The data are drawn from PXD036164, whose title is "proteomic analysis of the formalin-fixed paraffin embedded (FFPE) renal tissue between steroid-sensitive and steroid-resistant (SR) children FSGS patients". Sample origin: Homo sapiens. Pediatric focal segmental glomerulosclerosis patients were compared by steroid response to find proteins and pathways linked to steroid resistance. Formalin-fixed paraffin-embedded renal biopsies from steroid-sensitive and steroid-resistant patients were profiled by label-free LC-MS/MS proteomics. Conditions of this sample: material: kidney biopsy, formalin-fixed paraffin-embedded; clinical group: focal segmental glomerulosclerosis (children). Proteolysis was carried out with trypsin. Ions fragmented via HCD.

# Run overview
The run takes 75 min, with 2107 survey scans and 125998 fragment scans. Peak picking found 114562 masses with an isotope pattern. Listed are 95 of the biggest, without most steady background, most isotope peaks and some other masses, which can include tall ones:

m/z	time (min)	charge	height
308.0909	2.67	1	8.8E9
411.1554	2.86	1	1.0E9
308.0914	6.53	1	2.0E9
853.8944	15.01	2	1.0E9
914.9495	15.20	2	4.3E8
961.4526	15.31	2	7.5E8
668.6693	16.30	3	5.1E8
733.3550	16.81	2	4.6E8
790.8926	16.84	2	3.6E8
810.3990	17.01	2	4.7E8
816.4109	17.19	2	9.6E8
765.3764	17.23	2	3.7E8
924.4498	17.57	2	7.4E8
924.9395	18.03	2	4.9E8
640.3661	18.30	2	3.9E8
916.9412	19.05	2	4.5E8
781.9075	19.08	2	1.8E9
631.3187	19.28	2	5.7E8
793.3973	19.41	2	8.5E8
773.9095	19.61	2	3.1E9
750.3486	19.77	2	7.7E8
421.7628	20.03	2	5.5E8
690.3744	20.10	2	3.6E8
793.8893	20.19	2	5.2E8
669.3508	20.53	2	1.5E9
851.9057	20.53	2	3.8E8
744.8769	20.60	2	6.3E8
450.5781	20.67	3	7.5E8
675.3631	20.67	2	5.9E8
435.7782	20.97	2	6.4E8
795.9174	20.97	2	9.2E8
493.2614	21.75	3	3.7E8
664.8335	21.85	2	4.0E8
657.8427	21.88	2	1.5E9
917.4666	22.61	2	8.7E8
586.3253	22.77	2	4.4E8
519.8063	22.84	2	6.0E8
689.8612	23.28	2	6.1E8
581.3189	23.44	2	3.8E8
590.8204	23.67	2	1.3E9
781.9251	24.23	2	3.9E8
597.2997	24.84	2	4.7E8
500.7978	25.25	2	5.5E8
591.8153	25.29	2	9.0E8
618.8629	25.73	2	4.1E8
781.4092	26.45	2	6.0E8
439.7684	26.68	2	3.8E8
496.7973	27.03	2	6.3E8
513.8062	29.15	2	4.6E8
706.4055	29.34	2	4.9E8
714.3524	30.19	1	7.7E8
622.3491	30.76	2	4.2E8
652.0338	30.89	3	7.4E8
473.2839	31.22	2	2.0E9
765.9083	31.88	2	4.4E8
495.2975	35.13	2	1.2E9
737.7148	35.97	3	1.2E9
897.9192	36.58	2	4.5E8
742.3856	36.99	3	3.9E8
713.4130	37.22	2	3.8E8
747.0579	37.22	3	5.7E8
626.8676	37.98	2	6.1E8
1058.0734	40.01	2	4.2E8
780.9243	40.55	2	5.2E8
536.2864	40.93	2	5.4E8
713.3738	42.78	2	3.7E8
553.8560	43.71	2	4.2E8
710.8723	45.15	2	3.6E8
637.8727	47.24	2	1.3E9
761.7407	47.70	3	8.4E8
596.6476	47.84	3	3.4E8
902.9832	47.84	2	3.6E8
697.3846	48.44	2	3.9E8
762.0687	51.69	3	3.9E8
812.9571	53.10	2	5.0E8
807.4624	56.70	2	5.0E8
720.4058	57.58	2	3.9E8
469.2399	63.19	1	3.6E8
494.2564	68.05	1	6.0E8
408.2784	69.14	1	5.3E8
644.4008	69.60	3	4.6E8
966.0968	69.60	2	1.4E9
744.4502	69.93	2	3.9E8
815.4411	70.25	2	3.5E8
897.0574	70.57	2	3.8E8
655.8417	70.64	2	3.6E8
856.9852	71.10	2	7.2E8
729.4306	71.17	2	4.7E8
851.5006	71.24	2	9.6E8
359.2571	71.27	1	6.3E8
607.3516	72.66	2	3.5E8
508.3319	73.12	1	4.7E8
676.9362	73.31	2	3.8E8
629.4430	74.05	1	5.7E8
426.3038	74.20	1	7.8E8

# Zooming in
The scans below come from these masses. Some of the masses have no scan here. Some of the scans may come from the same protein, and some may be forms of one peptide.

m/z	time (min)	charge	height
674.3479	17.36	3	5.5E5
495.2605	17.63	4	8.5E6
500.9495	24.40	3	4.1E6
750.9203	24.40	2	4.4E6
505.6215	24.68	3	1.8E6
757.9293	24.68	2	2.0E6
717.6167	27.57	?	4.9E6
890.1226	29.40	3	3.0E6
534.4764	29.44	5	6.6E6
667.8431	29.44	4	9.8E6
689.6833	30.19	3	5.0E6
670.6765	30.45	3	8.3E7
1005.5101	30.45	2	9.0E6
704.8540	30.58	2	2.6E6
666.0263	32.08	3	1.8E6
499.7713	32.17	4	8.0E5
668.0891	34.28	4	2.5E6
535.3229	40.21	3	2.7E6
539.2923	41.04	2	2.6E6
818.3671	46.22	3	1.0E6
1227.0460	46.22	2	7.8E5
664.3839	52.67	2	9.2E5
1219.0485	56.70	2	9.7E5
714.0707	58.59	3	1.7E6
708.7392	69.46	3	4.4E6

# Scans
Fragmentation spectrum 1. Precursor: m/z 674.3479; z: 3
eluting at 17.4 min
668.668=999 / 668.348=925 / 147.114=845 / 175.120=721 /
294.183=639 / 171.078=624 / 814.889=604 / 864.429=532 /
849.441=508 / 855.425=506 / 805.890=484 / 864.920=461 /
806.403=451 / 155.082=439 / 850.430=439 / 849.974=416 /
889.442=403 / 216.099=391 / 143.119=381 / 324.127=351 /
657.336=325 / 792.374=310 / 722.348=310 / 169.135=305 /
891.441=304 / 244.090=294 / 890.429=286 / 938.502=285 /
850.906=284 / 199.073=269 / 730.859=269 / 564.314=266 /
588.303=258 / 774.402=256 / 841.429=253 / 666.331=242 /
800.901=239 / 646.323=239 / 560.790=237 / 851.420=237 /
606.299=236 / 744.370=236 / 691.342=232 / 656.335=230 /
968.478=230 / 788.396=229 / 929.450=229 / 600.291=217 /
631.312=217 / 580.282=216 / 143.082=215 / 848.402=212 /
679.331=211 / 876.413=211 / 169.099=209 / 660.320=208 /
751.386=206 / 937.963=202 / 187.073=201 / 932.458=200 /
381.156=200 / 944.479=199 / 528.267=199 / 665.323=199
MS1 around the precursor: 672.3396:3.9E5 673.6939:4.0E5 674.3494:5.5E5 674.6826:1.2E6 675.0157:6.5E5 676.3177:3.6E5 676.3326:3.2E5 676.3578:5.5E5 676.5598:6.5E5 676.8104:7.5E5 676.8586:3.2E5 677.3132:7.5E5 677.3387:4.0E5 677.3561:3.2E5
Annotated peaks: 147.114 [y1 +K] | 294.183 [y2 +F] | 564.314 [y10++] | 657.336 [y11++ +E[Carbamidomethyl]] | 751.386 [y13++ +TS] | 849.441 [y15++ +PV] | 187.073 [b2 +EG] | 324.127 [b3 +H] | 666.331 [b12++] | 814.889 [b15++ +EPA] | 864.429 [b16++ +V] | 937.963 [b17++ +F] | 805.890 [b15-H2O++] | 855.425 [b16-H2O++] | 929.450 [b17-NH3++] | 668.348 [prec-H2O+++] | 668.668 [prec-NH3+++]
Peptide matches:
1) EGHPVTSE[Carbamidomethyl]PSRPEPAVFK (low)
2) [Carbamidomethyl]-EGHPVTSEPSRPEPAVFK (very low)
3) EGH[Carbamidomethyl]PVTSEPSRPEPAVFK (very low)

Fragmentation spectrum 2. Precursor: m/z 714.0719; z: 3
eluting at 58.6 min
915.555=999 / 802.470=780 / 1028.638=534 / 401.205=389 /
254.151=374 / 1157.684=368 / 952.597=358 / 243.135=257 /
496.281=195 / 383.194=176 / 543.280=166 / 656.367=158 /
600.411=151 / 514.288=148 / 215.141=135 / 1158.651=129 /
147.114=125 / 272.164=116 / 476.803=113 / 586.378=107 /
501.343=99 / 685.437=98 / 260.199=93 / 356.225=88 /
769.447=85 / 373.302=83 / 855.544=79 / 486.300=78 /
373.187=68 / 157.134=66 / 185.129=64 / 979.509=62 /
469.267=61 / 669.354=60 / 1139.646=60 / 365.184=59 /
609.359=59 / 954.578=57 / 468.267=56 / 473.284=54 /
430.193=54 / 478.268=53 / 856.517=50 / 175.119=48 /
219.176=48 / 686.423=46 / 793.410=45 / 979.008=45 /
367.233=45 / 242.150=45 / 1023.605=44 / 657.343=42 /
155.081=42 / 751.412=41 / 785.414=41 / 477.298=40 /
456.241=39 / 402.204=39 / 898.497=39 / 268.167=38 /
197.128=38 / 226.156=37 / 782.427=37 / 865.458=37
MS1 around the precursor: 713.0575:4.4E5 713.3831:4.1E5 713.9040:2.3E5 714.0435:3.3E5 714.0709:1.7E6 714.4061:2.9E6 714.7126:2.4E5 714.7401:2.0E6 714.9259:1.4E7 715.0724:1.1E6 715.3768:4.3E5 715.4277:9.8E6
Annotated peaks: 175.119 [y1 +R] | 473.284 [y4 +QAV] | 685.437 [y6 +VI] | 855.544 [y8 +GL] | 952.597 [y9 +P] | 476.803 [y9++] | 185.129 [b2 +LA] | 669.354 [b6] | 785.414 [y15-NH3++] | 157.134 [a2]
Peptide matches:
1) LALQQDLTSM[Oxidation]APGLVIQAVR (fairly high)
Probably mixed in: GTIEILSDVQLIK, 2+, precursor 714.93. Ions: 147.114 [y1] | 260.199 [y2] | 272.164 [b3] | 401.205 [b4] | 501.343 [y4] | 514.288 [b5] | 600.411 [y5] | 802.470 [y7] | 915.555 [y8] | 1028.638 [y9] | 1157.684 [y10]

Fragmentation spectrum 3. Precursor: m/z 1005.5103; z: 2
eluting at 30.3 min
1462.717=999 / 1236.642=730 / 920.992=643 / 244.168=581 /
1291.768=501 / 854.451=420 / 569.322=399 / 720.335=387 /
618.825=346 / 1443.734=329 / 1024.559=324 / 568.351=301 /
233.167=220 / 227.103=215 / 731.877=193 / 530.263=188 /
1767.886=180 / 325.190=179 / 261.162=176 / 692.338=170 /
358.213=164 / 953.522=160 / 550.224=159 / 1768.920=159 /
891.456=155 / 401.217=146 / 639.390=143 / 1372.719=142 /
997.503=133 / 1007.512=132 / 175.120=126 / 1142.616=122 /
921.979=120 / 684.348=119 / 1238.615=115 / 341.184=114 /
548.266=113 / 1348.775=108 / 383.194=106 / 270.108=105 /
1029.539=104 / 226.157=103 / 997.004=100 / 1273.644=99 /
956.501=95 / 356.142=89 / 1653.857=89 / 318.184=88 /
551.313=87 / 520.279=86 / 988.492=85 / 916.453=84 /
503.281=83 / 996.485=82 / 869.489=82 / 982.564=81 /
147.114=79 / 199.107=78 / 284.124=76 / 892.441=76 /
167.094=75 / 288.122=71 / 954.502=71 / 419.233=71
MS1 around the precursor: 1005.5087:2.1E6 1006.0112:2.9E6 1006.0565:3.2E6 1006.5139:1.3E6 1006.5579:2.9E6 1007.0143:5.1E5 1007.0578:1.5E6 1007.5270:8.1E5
Annotated peaks: 175.120 [y1 +R] | 569.322 [y5] | 684.348 [y6 +D] | 854.451 [y8 +GL] | 953.522 [y9 +V] | 1024.559 [y10 +A] | 1236.642 [y12 +PD] | 618.825 [y12++] | 731.877 [y14++ +PE] | 261.162 [b2 +FL] | 318.184 [b3 +G] | 419.233 [b4 +T] | 551.313 [y5-H2O] | 401.217 [b4-H2O] | 530.263 [b5-H2O] | 233.167 [a2] | 997.004 [prec-NH3++] | 199.107 [internal EP-CO] | 227.103 [internal EP] | 270.108 [internal GTE-H2O] | 284.124 [internal PDA] | 288.122 [internal GTE] | 383.194 [internal PDAV] | 997.503 [prec-NH3++ 13C]
Peptide matches:
1) FLGTEPEPDAVGLDSGHIR (high)

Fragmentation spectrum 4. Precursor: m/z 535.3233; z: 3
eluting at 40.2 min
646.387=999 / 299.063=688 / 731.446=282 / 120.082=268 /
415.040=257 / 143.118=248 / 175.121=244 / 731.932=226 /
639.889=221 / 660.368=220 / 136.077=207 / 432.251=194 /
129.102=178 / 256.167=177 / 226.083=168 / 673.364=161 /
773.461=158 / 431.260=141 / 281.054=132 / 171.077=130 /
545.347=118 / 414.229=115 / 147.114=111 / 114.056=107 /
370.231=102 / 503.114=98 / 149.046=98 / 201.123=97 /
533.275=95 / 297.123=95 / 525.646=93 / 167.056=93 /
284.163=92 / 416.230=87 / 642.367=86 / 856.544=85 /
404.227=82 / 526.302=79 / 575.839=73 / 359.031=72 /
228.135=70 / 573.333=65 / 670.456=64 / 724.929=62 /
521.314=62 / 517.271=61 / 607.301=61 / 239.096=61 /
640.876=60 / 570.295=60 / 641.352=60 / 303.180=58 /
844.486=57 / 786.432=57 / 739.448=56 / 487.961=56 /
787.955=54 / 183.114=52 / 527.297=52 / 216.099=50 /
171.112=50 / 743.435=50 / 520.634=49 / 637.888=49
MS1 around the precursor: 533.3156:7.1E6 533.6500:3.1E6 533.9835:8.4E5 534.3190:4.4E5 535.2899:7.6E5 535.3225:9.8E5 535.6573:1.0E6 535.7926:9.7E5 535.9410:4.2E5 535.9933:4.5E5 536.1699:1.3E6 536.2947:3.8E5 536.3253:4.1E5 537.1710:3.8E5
Annotated peaks: none
Peptide matches: unknown

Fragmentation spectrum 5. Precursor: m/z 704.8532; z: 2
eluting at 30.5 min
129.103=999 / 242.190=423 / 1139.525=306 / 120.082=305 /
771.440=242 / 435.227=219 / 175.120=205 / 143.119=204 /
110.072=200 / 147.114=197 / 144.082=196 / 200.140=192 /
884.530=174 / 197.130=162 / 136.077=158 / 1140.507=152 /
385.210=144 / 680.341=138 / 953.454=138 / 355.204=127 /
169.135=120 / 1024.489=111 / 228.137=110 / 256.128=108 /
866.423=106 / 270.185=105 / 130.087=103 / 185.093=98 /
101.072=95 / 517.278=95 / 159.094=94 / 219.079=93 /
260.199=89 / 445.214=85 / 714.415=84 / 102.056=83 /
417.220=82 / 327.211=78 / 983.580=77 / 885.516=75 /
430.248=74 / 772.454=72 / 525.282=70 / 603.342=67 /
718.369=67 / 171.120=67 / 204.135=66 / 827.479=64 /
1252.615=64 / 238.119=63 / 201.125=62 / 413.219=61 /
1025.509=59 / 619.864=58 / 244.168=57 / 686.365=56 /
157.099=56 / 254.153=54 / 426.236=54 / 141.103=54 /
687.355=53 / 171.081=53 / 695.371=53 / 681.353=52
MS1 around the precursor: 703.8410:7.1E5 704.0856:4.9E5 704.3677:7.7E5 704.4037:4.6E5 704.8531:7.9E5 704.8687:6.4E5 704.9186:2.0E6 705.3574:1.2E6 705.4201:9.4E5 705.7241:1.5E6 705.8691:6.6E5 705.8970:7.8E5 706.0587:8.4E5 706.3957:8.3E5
Annotated peaks: 175.120 [y1 +R] | 430.248 [y4 +PGT] | 517.278 [y5 +S] | 680.341 [y6 +Y] | 866.423 [y7 +W] | 953.454 [y8 +S] | 1024.489 [y9 +A] | 1139.525 [y10 +D] | 1252.615 [y11 +L] | 157.099 [b1 +[Carbamidomethyl]-V] | 270.185 [b2 +L] | 385.210 [b3 +D] | 413.219 [y4-NH3] | 129.103 [a1] | 242.190 [a2] | 136.077 [Imm-Y] | 159.094 [Imm-W]
Peptide matches:
1) [Carbamidomethyl]-VLDASWYSPGTR (fairly high)

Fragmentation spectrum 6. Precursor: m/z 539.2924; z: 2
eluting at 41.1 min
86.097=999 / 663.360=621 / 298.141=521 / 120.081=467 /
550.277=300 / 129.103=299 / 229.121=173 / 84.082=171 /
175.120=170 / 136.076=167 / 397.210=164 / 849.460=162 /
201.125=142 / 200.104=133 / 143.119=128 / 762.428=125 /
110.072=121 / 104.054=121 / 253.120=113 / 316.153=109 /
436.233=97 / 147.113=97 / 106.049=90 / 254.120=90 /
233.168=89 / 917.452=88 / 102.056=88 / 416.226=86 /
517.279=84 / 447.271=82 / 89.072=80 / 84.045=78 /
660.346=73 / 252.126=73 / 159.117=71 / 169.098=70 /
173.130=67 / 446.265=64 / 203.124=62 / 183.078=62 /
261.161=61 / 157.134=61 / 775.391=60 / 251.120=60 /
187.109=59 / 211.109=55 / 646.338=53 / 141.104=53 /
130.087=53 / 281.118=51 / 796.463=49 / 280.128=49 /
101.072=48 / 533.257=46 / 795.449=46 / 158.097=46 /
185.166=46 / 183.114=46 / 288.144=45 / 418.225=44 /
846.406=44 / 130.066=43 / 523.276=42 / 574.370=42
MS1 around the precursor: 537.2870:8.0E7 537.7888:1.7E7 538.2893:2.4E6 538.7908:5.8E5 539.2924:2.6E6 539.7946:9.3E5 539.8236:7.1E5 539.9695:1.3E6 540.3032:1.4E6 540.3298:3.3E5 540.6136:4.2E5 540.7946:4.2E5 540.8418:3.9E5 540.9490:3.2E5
Annotated peaks: 175.120 [y1 +R] | 436.233 [y4 +GGF] | 550.277 [y5 +N] | 663.360 [y6 +L] | 762.428 [y7 +V] | 849.460 [y8 +S] | 229.121 [b2 +[Formyl]-TV] | 316.153 [b3 +S] | 418.225 [y4-H2O] | 646.338 [y6-NH3] | 416.226 [y8-H2O++] | 211.109 [b2-H2O] | 298.141 [b3-H2O] | 397.210 [b4-H2O] | 102.056 [a1] | 201.125 [a2] | 169.098 [internal VS-H2O] | 187.109 [internal VS] | 86.097 [Imm-L/I] | 120.081 [Imm-F]
Peptide matches:
1) [Formyl]-TVSVLNGGFR (fairly high)

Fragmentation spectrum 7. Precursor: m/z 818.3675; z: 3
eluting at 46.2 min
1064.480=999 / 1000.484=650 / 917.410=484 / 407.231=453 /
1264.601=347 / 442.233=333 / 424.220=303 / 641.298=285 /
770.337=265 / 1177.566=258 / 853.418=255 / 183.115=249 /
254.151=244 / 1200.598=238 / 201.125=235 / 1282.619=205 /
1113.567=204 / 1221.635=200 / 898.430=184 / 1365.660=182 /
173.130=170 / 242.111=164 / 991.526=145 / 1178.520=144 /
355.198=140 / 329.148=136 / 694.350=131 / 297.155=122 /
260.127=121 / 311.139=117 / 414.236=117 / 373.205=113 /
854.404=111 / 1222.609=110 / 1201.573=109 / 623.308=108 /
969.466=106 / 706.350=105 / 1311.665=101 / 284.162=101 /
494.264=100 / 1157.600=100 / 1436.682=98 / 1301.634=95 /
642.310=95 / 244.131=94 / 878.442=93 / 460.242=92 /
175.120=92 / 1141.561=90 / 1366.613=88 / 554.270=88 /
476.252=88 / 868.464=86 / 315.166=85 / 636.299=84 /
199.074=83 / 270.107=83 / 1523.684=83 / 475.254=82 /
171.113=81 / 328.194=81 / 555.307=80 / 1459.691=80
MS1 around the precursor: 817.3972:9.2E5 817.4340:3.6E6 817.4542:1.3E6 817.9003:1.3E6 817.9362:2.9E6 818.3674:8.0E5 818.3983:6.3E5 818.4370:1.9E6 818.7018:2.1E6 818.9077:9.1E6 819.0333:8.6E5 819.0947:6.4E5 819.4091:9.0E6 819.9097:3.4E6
Annotated peaks: 175.120 [y1 +R] | 494.264 [y4 +YVG] | 623.308 [y5 +E] | 694.350 [y6 +A] | 898.430 [y8 +GF] | 969.466 [y9 +A] | 1282.619 [y12 +PSE] | 1264.601 [y12-H2O] | 199.074 [b2-H2O] | 270.107 [b3-H2O] | 260.127 [a3]
Peptide matches:
1) DTASPYEM[Oxidation]M[Oxidation]LPSEAGFAEYVGR (fairly high)

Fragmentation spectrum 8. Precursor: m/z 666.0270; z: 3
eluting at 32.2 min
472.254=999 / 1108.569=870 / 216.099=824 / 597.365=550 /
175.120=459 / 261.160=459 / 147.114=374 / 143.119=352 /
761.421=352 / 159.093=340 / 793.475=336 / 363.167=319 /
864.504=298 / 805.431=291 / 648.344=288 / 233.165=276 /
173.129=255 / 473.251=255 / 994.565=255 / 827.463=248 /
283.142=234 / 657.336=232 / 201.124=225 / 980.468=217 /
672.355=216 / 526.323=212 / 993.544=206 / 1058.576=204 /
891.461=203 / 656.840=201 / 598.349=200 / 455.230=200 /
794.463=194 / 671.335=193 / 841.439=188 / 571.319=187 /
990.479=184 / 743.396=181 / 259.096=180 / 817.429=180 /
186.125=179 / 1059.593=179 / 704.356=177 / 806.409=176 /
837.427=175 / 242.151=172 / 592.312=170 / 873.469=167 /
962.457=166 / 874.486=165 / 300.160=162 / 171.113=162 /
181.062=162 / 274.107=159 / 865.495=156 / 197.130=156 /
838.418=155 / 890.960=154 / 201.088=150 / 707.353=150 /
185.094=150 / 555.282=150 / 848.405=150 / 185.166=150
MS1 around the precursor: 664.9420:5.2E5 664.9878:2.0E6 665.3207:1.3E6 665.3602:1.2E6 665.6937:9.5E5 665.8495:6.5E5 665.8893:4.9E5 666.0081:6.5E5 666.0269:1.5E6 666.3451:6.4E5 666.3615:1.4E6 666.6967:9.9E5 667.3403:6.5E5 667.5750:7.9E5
Annotated peaks: 147.114 [y1 +K] | 261.160 [y2 +N] | 1108.569 [y9] | 704.356 [y12++ +NGK] | 216.099 [b2 +SQ] | 363.167 [b3 +F] | 648.344 [b11++] | 571.319 [b5-H2O]
Peptide matches:
1) SQFLINGKPFYFHGVNK (fairly high)

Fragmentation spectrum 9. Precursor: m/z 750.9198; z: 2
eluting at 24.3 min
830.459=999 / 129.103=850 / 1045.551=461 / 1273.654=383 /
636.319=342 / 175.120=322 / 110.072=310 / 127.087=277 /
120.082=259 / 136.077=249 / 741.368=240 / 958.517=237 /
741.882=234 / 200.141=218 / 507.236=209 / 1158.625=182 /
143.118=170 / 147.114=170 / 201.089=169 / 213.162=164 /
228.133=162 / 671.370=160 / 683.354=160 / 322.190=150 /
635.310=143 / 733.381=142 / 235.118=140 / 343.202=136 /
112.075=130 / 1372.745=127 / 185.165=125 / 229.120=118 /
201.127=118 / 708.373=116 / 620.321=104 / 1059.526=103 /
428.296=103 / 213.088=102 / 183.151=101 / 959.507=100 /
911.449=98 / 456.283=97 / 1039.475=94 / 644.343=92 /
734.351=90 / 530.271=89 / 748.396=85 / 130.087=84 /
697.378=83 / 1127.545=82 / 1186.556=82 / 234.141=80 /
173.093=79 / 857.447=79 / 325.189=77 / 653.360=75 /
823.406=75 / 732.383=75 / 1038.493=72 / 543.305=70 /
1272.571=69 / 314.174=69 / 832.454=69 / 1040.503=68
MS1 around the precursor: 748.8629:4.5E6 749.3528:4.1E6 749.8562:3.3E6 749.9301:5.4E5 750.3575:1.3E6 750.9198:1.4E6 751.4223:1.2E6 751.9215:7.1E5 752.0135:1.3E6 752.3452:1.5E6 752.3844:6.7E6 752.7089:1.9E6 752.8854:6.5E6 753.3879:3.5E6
Annotated peaks: 175.120 [y1 +R] | 507.236 [y4 +ATC[Carbamidomethyl]] | 620.321 [y5 +I] | 830.459 [y7 +PL] | 958.517 [y8 +Q] | 1045.551 [y9 +S] | 1158.625 [y10 +L] | 1273.654 [y11 +D] | 1372.745 [y12 +V] | 343.202 [b3 +KVD] | 456.283 [b4 +L] | 671.370 [b6 +SQ] | 325.189 [b3-H2O] | 653.360 [b6-H2O]
Peptide matches:
1) KVDLSQPLIATC[Carbamidomethyl]R (high)

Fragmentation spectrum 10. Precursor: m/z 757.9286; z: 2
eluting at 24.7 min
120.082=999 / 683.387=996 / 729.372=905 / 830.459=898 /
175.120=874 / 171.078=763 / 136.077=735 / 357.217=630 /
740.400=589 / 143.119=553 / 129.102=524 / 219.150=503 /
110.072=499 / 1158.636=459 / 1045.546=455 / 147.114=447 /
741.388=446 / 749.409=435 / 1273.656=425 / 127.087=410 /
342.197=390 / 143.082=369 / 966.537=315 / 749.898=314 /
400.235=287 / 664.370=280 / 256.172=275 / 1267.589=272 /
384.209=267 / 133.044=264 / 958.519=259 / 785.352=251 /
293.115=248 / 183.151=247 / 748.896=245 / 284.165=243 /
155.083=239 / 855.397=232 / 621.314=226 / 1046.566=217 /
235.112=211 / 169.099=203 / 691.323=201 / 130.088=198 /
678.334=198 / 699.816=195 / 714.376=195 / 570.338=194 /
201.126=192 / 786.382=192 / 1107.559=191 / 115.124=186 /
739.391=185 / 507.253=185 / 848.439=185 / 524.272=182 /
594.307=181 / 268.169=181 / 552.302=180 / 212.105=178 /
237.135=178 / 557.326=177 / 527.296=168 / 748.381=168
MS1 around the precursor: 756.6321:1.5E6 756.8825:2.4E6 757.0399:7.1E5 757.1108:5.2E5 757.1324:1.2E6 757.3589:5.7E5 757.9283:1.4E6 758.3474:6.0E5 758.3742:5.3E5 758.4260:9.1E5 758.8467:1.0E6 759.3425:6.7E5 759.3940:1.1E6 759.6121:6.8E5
Against scan 9, this peptide measures about 14.02 Da heavier. The peaks in common include that scan's y1, y7, y8, y9, y10 and y11. Shifted by that mass: scan 9's b3 to 357.217.
Annotated peaks: 175.120 [y1 +R] | 830.459 [y7] | 958.519 [y8 +Q] | 1045.546 [y9 +S] | 1158.636 [y10 +L] | 1273.656 [y11 +D] | 357.217 [b3 +K[Methyl]VD] | 557.326 [b5 +LS] | 115.124 [a1] | 749.409 [prec-NH3++] | 133.044 [Imm-C(cam)]
Peptide matches:
1) K[Methyl]VDLSQPLIATC[Carbamidomethyl]R (fairly high)

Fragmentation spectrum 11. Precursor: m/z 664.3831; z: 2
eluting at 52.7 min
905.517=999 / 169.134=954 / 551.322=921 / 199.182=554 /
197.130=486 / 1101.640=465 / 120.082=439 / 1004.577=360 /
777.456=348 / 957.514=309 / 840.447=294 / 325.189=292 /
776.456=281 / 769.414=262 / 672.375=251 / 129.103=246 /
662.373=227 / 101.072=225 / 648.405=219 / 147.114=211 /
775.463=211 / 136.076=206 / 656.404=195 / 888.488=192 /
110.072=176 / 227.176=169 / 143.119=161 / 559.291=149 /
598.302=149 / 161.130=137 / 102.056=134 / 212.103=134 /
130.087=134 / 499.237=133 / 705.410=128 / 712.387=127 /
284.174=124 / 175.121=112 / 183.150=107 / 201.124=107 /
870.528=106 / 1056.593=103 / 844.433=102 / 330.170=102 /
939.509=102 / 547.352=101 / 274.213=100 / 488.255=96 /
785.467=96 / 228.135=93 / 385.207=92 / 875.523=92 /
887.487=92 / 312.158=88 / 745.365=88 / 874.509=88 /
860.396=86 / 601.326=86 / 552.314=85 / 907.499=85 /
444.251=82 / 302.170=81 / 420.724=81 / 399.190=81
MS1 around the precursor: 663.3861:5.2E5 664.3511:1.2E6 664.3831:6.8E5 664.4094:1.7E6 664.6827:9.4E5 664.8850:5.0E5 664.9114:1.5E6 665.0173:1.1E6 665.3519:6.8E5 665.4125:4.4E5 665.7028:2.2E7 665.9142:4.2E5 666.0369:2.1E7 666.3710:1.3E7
Annotated peaks: 147.114 [y1 +K] | 656.404 [y6] | 870.528 [y8 +TL] | 330.170 [b3 +[Formyl]-STL] | 769.414 [b7] | 129.103 [y1-H2O] | 130.087 [y1-NH3] | 201.124 [y2-NH3] | 312.158 [b3-H2O] | 302.170 [a3] | 101.072 [Imm-Q] | 102.056 [Imm-E]
Peptide matches:
1) [Formyl]-STLQTLPEIVAK (very low)

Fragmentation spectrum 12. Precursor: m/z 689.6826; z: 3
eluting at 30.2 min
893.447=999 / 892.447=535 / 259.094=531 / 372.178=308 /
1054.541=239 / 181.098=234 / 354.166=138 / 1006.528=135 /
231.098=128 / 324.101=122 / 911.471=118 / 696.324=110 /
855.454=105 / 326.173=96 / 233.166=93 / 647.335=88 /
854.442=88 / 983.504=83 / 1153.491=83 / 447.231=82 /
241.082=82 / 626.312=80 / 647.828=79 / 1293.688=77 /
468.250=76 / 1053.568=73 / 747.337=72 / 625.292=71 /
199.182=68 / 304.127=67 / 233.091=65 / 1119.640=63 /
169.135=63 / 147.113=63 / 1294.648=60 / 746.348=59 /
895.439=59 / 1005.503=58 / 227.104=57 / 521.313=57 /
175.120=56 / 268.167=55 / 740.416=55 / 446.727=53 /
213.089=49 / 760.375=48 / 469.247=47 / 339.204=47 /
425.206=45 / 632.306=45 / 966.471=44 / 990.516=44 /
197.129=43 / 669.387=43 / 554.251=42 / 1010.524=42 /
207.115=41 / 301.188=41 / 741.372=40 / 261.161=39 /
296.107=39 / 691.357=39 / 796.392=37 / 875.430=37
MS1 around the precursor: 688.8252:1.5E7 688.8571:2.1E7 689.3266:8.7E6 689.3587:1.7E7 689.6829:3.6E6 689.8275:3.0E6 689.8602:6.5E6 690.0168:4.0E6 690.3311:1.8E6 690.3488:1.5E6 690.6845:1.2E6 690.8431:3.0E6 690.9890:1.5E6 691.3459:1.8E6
Compared with scan 3, the neutral mass is about 57.02 Da heavier. Shared peaks include scan 3's b2 and y1. Shifted by that mass, divided by the ion's charge: scan 3's y6 to 741.372, y8 to 911.471, y9 to 1010.524, y12++ to 647.335, y14++ to 760.375.
Annotated peaks: 175.120 [y1 +R] | 741.372 [y6] | 854.442 [y7 +L] | 911.471 [y8 +G] | 1010.524 [y9 +V] | 647.335 [y12++ +PDA] | 760.375 [y14++ +PE] | 875.430 [y16++ +TE] | 261.161 [b2 +FL] | 893.447 [y8-H2O] | 447.231 [y8-H2O++] | 895.439 [y17-NH3++] | 233.166 [a2]
Peptide matches:
1) FLGTEPEPDAVGLDSGH[Carbamidomethyl]IR (medium)
2) FLGTEPEPDAVGLD[Carbamidomethyl]SGHIR (very low)

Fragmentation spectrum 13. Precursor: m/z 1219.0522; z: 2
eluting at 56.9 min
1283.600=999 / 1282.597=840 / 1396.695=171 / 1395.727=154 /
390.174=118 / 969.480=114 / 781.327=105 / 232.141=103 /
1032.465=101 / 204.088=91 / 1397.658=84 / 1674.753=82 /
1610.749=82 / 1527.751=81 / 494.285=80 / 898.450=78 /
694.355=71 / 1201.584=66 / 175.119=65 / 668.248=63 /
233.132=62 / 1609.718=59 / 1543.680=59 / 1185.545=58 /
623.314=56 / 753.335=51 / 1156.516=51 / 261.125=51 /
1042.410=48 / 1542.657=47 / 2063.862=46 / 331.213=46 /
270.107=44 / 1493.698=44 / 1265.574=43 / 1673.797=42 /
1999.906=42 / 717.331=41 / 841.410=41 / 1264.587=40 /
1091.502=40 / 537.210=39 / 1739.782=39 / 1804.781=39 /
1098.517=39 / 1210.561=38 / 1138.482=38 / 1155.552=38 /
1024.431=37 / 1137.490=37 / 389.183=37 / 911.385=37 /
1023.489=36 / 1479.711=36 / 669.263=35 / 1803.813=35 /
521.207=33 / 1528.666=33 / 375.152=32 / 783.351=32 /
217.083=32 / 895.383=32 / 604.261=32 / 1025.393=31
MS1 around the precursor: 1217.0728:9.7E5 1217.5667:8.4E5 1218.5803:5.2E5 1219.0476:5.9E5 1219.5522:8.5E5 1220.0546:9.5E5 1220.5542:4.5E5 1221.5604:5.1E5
Compared with scan 7, this peptide measures about 15.99 Da lighter. Recurring here: that scan's y1, y5, y6, y8, y9 and y12.
Annotated peaks: 175.119 [y1 +R] | 232.141 [y2 +G] | 331.213 [y3 +V] | 623.314 [y5 +EY] | 694.355 [y6 +A] | 841.410 [y7 +F] | 898.450 [y8 +G] | 969.480 [y9 +A] | 1098.517 [y10 +E] | 1185.545 [y11 +S] | 1282.597 [y12 +P] | 1673.797 [y15 +M[Oxidation]ML] | 217.083 [b2 +DT] | 375.152 [b4 +AS] | 1264.587 [y12-H2O] | 1265.574 [y12-NH3] | 270.107 [b3-H2O] | 521.207 [internal EM[Oxidation]ML] | 668.248 [internal PYEM[Oxidation]M] | 781.327 [internal PYEM[Oxidation]ML] | 1283.600 [y12 13C]
Peptide matches:
1) DTASPYEM[Oxidation]MLPSEAGFAEYVGR (low)
2) DTASPYEMM[Oxidation]LPSEAGFAEYVGR (low)

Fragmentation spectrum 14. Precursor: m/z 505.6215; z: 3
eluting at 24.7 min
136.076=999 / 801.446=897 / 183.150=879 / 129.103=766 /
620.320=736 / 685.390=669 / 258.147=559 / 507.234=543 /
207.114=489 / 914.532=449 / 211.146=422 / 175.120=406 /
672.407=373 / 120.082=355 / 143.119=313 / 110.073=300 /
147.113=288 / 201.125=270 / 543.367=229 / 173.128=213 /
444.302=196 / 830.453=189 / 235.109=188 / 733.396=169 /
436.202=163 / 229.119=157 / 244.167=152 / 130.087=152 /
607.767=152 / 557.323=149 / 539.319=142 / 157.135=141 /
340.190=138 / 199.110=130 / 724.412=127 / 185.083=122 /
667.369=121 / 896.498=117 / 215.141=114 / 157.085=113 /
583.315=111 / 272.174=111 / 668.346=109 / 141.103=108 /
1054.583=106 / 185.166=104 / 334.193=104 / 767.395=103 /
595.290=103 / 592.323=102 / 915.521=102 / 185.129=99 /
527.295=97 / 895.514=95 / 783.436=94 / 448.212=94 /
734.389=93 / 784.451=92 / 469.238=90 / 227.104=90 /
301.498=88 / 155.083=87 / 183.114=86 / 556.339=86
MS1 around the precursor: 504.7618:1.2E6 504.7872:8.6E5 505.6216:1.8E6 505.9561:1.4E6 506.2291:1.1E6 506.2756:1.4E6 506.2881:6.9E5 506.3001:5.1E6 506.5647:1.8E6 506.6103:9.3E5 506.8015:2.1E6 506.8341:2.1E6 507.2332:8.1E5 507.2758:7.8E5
Annotated peaks: none
Peptide matches: unknown

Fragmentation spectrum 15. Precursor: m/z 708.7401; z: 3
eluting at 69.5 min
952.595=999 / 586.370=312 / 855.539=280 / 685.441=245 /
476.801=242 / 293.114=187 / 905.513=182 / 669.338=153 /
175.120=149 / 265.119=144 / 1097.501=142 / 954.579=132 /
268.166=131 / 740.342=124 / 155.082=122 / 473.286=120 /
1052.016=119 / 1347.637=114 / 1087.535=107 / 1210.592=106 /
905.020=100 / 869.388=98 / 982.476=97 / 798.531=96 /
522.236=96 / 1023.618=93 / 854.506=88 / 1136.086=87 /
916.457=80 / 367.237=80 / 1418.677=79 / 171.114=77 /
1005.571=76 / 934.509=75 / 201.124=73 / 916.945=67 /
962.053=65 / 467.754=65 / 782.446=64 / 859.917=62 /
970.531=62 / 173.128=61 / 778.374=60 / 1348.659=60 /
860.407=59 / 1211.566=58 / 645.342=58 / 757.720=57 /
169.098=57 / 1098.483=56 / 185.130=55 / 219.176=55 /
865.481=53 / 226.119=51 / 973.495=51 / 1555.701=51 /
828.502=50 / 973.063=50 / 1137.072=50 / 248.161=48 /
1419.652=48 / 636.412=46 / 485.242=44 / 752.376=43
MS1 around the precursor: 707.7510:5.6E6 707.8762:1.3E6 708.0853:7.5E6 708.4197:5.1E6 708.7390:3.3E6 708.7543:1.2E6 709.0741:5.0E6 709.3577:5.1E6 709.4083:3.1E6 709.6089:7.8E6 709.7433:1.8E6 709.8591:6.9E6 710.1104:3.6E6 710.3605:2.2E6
Relative to scan 2, this peptide measures about 16.00 Da lighter. Shared peaks include scan 2's b2, y1, y4, y6, y8, y9 and y9++.
Annotated peaks: 175.120 [y1 +R] | 473.286 [y4 +QAV] | 586.370 [y5 +I] | 685.441 [y6 +V] | 798.531 [y7 +L] | 855.539 [y8 +G] | 952.595 [y9 +P] | 476.801 [y9++] | 1023.618 [y10 +A] | 185.130 [b2 +LA] | 782.446 [b7] | 970.531 [b9 +TS] | 865.481 [b8-H2O] | 226.119 [internal APG] | 268.166 [internal PGL] | 367.237 [internal PGLV] | 485.242 [internal LQQD]
Peptide matches:
1) LALQQDLTSMAPGLVIQAVR (high)
Probably mixed in: GIYETPAGTILYHAHLDIEAFTMDR, 4+, precursor 709.36. Ions: 171.114 [b2] | 522.236 [y4] | 740.342 [y6] | 869.388 [y7] | 982.476 [y8] | 1097.501 [y9] | 1210.592 [y10] | 1347.637 [y11] | 1418.677 [y12]

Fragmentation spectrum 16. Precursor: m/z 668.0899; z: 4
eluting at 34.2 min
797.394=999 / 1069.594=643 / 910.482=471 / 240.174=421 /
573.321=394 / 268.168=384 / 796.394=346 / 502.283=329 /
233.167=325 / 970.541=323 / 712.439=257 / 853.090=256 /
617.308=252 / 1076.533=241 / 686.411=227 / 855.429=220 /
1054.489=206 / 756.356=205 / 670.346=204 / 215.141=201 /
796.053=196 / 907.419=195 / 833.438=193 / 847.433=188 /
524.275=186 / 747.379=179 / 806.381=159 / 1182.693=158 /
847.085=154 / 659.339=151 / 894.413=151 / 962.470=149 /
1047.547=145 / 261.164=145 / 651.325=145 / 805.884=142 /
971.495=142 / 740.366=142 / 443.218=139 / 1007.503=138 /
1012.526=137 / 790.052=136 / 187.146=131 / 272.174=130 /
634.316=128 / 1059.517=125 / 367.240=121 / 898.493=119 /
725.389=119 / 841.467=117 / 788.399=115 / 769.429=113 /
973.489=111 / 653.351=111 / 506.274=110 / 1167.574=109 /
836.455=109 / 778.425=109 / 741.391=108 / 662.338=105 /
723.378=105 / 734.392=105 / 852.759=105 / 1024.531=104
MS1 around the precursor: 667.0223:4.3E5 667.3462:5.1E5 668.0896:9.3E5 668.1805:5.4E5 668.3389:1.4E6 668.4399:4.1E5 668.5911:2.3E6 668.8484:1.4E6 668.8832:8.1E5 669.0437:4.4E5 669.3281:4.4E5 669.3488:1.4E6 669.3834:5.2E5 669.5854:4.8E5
Annotated peaks: 272.174 [y2 +PR] | 506.274 [y4 +YA] | 653.351 [y5 +F] | 740.366 [y6 +S] | 797.394 [y7 +G] | 910.482 [y8 +L] | 1047.547 [y9 +H] | 524.275 [y9++] | 617.308 [y11++ +GE] | 756.356 [y13++ +YD] | 805.884 [y14++ +V] | 855.429 [y15++ +V] | 973.489 [y17++ +HV] | 796.053 [y21+++] | 852.759 [y23+++ +GI] | 747.379 [b14++] | 796.394 [y21+++ 13C] | 806.381 [y14++ 13C] | 853.090 [y23+++ 13C]
Peptide matches:
1) LGISN[Deamidated]HTHVVVYDGEHLGSFYAPR (fairly high)

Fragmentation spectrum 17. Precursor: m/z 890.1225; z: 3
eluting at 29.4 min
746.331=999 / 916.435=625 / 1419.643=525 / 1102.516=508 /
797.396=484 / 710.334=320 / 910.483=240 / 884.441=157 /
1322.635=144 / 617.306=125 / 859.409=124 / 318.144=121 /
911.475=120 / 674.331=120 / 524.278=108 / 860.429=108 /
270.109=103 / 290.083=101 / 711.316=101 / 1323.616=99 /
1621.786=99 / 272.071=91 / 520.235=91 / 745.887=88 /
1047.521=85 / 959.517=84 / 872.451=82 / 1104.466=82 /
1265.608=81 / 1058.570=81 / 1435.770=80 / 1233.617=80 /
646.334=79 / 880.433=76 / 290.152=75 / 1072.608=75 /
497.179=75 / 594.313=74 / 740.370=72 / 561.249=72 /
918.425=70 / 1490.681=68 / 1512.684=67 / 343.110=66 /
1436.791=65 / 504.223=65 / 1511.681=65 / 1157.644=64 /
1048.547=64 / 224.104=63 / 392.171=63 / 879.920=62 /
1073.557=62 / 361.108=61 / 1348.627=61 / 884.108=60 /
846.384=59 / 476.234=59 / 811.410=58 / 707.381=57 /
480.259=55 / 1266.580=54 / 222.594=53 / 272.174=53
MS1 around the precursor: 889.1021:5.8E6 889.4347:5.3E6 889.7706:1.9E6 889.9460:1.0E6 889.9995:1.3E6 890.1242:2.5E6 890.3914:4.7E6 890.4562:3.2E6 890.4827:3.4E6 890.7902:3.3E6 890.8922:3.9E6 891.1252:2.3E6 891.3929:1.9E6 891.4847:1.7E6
Compared with scan 16, this peptide measures about 0.98 Da lighter. The peaks in common include scan 16's y2, y6, y7, y8, y9++ and y11++.
Annotated peaks: 272.174 [y2 +PR] | 740.370 [y6] | 797.396 [y7 +G] | 910.483 [y8 +L] | 1047.521 [y9 +H] | 524.278 [y9++] | 1233.617 [y11 +GE] | 617.306 [y11++] | 1348.627 [y12 +D] | 1511.681 [y13 +Y] | 860.429 [b8] | 959.517 [b9 +V] | 480.259 [b9++] | 1058.570 [b10 +V] | 1157.644 [b11 +V] | 1621.786 [b15] | 811.410 [b15++] | 879.920 [b16++ +H] | 884.108 [prec-H2O+++] | 884.441 [prec-NH3+++] | 1512.684 [y13 13C]
Peptide matches:
1) LGISNHTHVVVYDGEHLGSFYAPR (fairly high)
Probably mixed in: EC[Carbamidomethyl]APGYWGLPEQGC[Carbamidomethyl]R, 2+, precursor 890.39. Ions: 290.083 [b2] | 392.171 [y3] | 520.235 [y4] | 746.331 [y6] | 859.409 [y7] | 916.435 [y8] | 1102.516 [y9] | 1419.643 [y12] | 1490.681 [y13]

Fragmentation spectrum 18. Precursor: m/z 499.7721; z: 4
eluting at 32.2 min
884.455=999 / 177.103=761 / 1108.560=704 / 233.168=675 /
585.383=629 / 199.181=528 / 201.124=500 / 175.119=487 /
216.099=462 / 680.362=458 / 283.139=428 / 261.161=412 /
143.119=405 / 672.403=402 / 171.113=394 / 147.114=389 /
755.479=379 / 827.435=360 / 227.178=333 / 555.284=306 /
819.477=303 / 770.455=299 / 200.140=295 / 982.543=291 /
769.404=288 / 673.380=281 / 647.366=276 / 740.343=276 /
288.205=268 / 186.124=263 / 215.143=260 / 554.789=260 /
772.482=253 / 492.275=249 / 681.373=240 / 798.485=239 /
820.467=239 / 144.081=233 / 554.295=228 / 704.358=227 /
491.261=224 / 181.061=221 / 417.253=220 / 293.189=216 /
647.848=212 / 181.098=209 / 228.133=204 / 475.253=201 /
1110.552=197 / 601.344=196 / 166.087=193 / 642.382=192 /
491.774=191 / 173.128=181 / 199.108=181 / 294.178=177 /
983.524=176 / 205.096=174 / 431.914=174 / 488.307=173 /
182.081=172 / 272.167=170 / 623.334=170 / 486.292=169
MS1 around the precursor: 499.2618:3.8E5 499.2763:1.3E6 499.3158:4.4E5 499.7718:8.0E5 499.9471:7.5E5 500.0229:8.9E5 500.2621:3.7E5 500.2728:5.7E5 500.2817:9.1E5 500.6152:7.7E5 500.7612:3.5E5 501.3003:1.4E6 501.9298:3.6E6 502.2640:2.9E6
Same neutral mass as scan 8, in a different charge state and at about the same time. Recurring here: that scan's b2, y1, y2, y9 and y12++.
Annotated peaks: 147.114 [y1 +K] | 261.161 [y2 +N] | 417.253 [y4 +GV] | 554.295 [y5 +H] | 1108.560 [y9] | 554.789 [y9++] | 704.358 [y12++ +NGK] | 216.099 [b2 +SQ]
Peptide matches:
1) SQFLINGKPFYFHGVNK (fairly high)

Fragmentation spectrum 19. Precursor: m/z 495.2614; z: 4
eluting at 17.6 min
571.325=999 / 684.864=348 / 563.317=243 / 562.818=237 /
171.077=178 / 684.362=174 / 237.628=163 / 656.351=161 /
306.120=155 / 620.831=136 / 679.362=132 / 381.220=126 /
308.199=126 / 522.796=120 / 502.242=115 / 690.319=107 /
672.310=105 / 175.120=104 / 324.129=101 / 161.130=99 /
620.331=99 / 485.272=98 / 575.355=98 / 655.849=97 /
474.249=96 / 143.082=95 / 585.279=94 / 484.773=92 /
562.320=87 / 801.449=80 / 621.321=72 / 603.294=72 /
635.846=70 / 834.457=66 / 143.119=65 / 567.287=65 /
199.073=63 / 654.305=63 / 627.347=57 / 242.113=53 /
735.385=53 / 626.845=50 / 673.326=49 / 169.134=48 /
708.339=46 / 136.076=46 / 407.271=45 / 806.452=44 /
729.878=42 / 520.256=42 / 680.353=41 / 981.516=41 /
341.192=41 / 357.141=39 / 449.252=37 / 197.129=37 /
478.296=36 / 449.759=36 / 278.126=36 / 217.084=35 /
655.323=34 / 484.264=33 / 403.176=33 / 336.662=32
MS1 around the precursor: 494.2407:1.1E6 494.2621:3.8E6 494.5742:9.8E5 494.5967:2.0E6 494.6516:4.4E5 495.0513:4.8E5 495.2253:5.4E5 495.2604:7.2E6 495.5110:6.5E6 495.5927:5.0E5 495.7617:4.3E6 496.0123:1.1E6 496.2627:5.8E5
Annotated peaks: none
Peptide matches: not identified

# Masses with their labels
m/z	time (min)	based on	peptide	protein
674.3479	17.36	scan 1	EGHPVTSE[Carbamidomethyl]PSRPEPAVFK (uncertain)	TST, if the peptide is right
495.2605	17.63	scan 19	unassigned	-
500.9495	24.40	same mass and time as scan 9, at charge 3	KVDLSQPLIATC[Carbamidomethyl]R	TST
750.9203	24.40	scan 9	KVDLSQPLIATC[Carbamidomethyl]R	TST
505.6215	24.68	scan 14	unassigned	-
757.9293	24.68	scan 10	K[Methyl]VDLSQPLIATC[Carbamidomethyl]R	TST
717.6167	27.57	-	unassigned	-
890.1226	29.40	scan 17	LGISNHTHVVVYDGEHLGSFYAPR	TST
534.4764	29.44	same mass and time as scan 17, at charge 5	LGISNHTHVVVYDGEHLGSFYAPR	TST
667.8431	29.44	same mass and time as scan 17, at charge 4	LGISNHTHVVVYDGEHLGSFYAPR	TST
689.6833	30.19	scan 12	FLGTEPEPDAVGLDSGH[Carbamidomethyl]IR (uncertain)	TST, if the peptide is right
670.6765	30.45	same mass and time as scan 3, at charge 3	FLGTEPEPDAVGLDSGHIR	TST
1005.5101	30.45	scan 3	FLGTEPEPDAVGLDSGHIR	TST
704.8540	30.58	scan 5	[Carbamidomethyl]-VLDASWYSPGTR	TST
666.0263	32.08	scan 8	SQFLINGKPFYFHGVNK	GUSB
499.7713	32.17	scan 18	SQFLINGKPFYFHGVNK	GUSB
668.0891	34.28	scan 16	LGISN[Deamidated]HTHVVVYDGEHLGSFYAPR	TST
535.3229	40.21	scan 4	unassigned	-
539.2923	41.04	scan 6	[Formyl]-TVSVLNGGFR	TST
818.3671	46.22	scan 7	DTASPYEM[Oxidation]M[Oxidation]LPSEAGFAEYVGR	TST
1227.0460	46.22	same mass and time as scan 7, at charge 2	DTASPYEM[Oxidation]M[Oxidation]LPSEAGFAEYVGR	TST
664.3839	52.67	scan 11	[Formyl]-STLQTLPEIVAK (only a guess)	LETM1, if the peptide is right
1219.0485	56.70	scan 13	DTASPYEM[Oxidation]MLPSEAGFAEYVGR (site uncertain)	TST
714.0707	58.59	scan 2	LALQQDLTSM[Oxidation]APGLVIQAVR	ERLIN2
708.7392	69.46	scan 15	LALQQDLTSMAPGLVIQAVR	ERLIN2

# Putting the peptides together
- Scans 3, 5, 6, 7, 9, 10, 13, 16 and 17: 6 peptides of Thiosulfate sulfurtransferase (TST, Q16762). These scans cover residues 31-42, 66-111, 123-132, 188-206 and 237-249 of its 297 residues. Scans 1 and 12 may belong here too.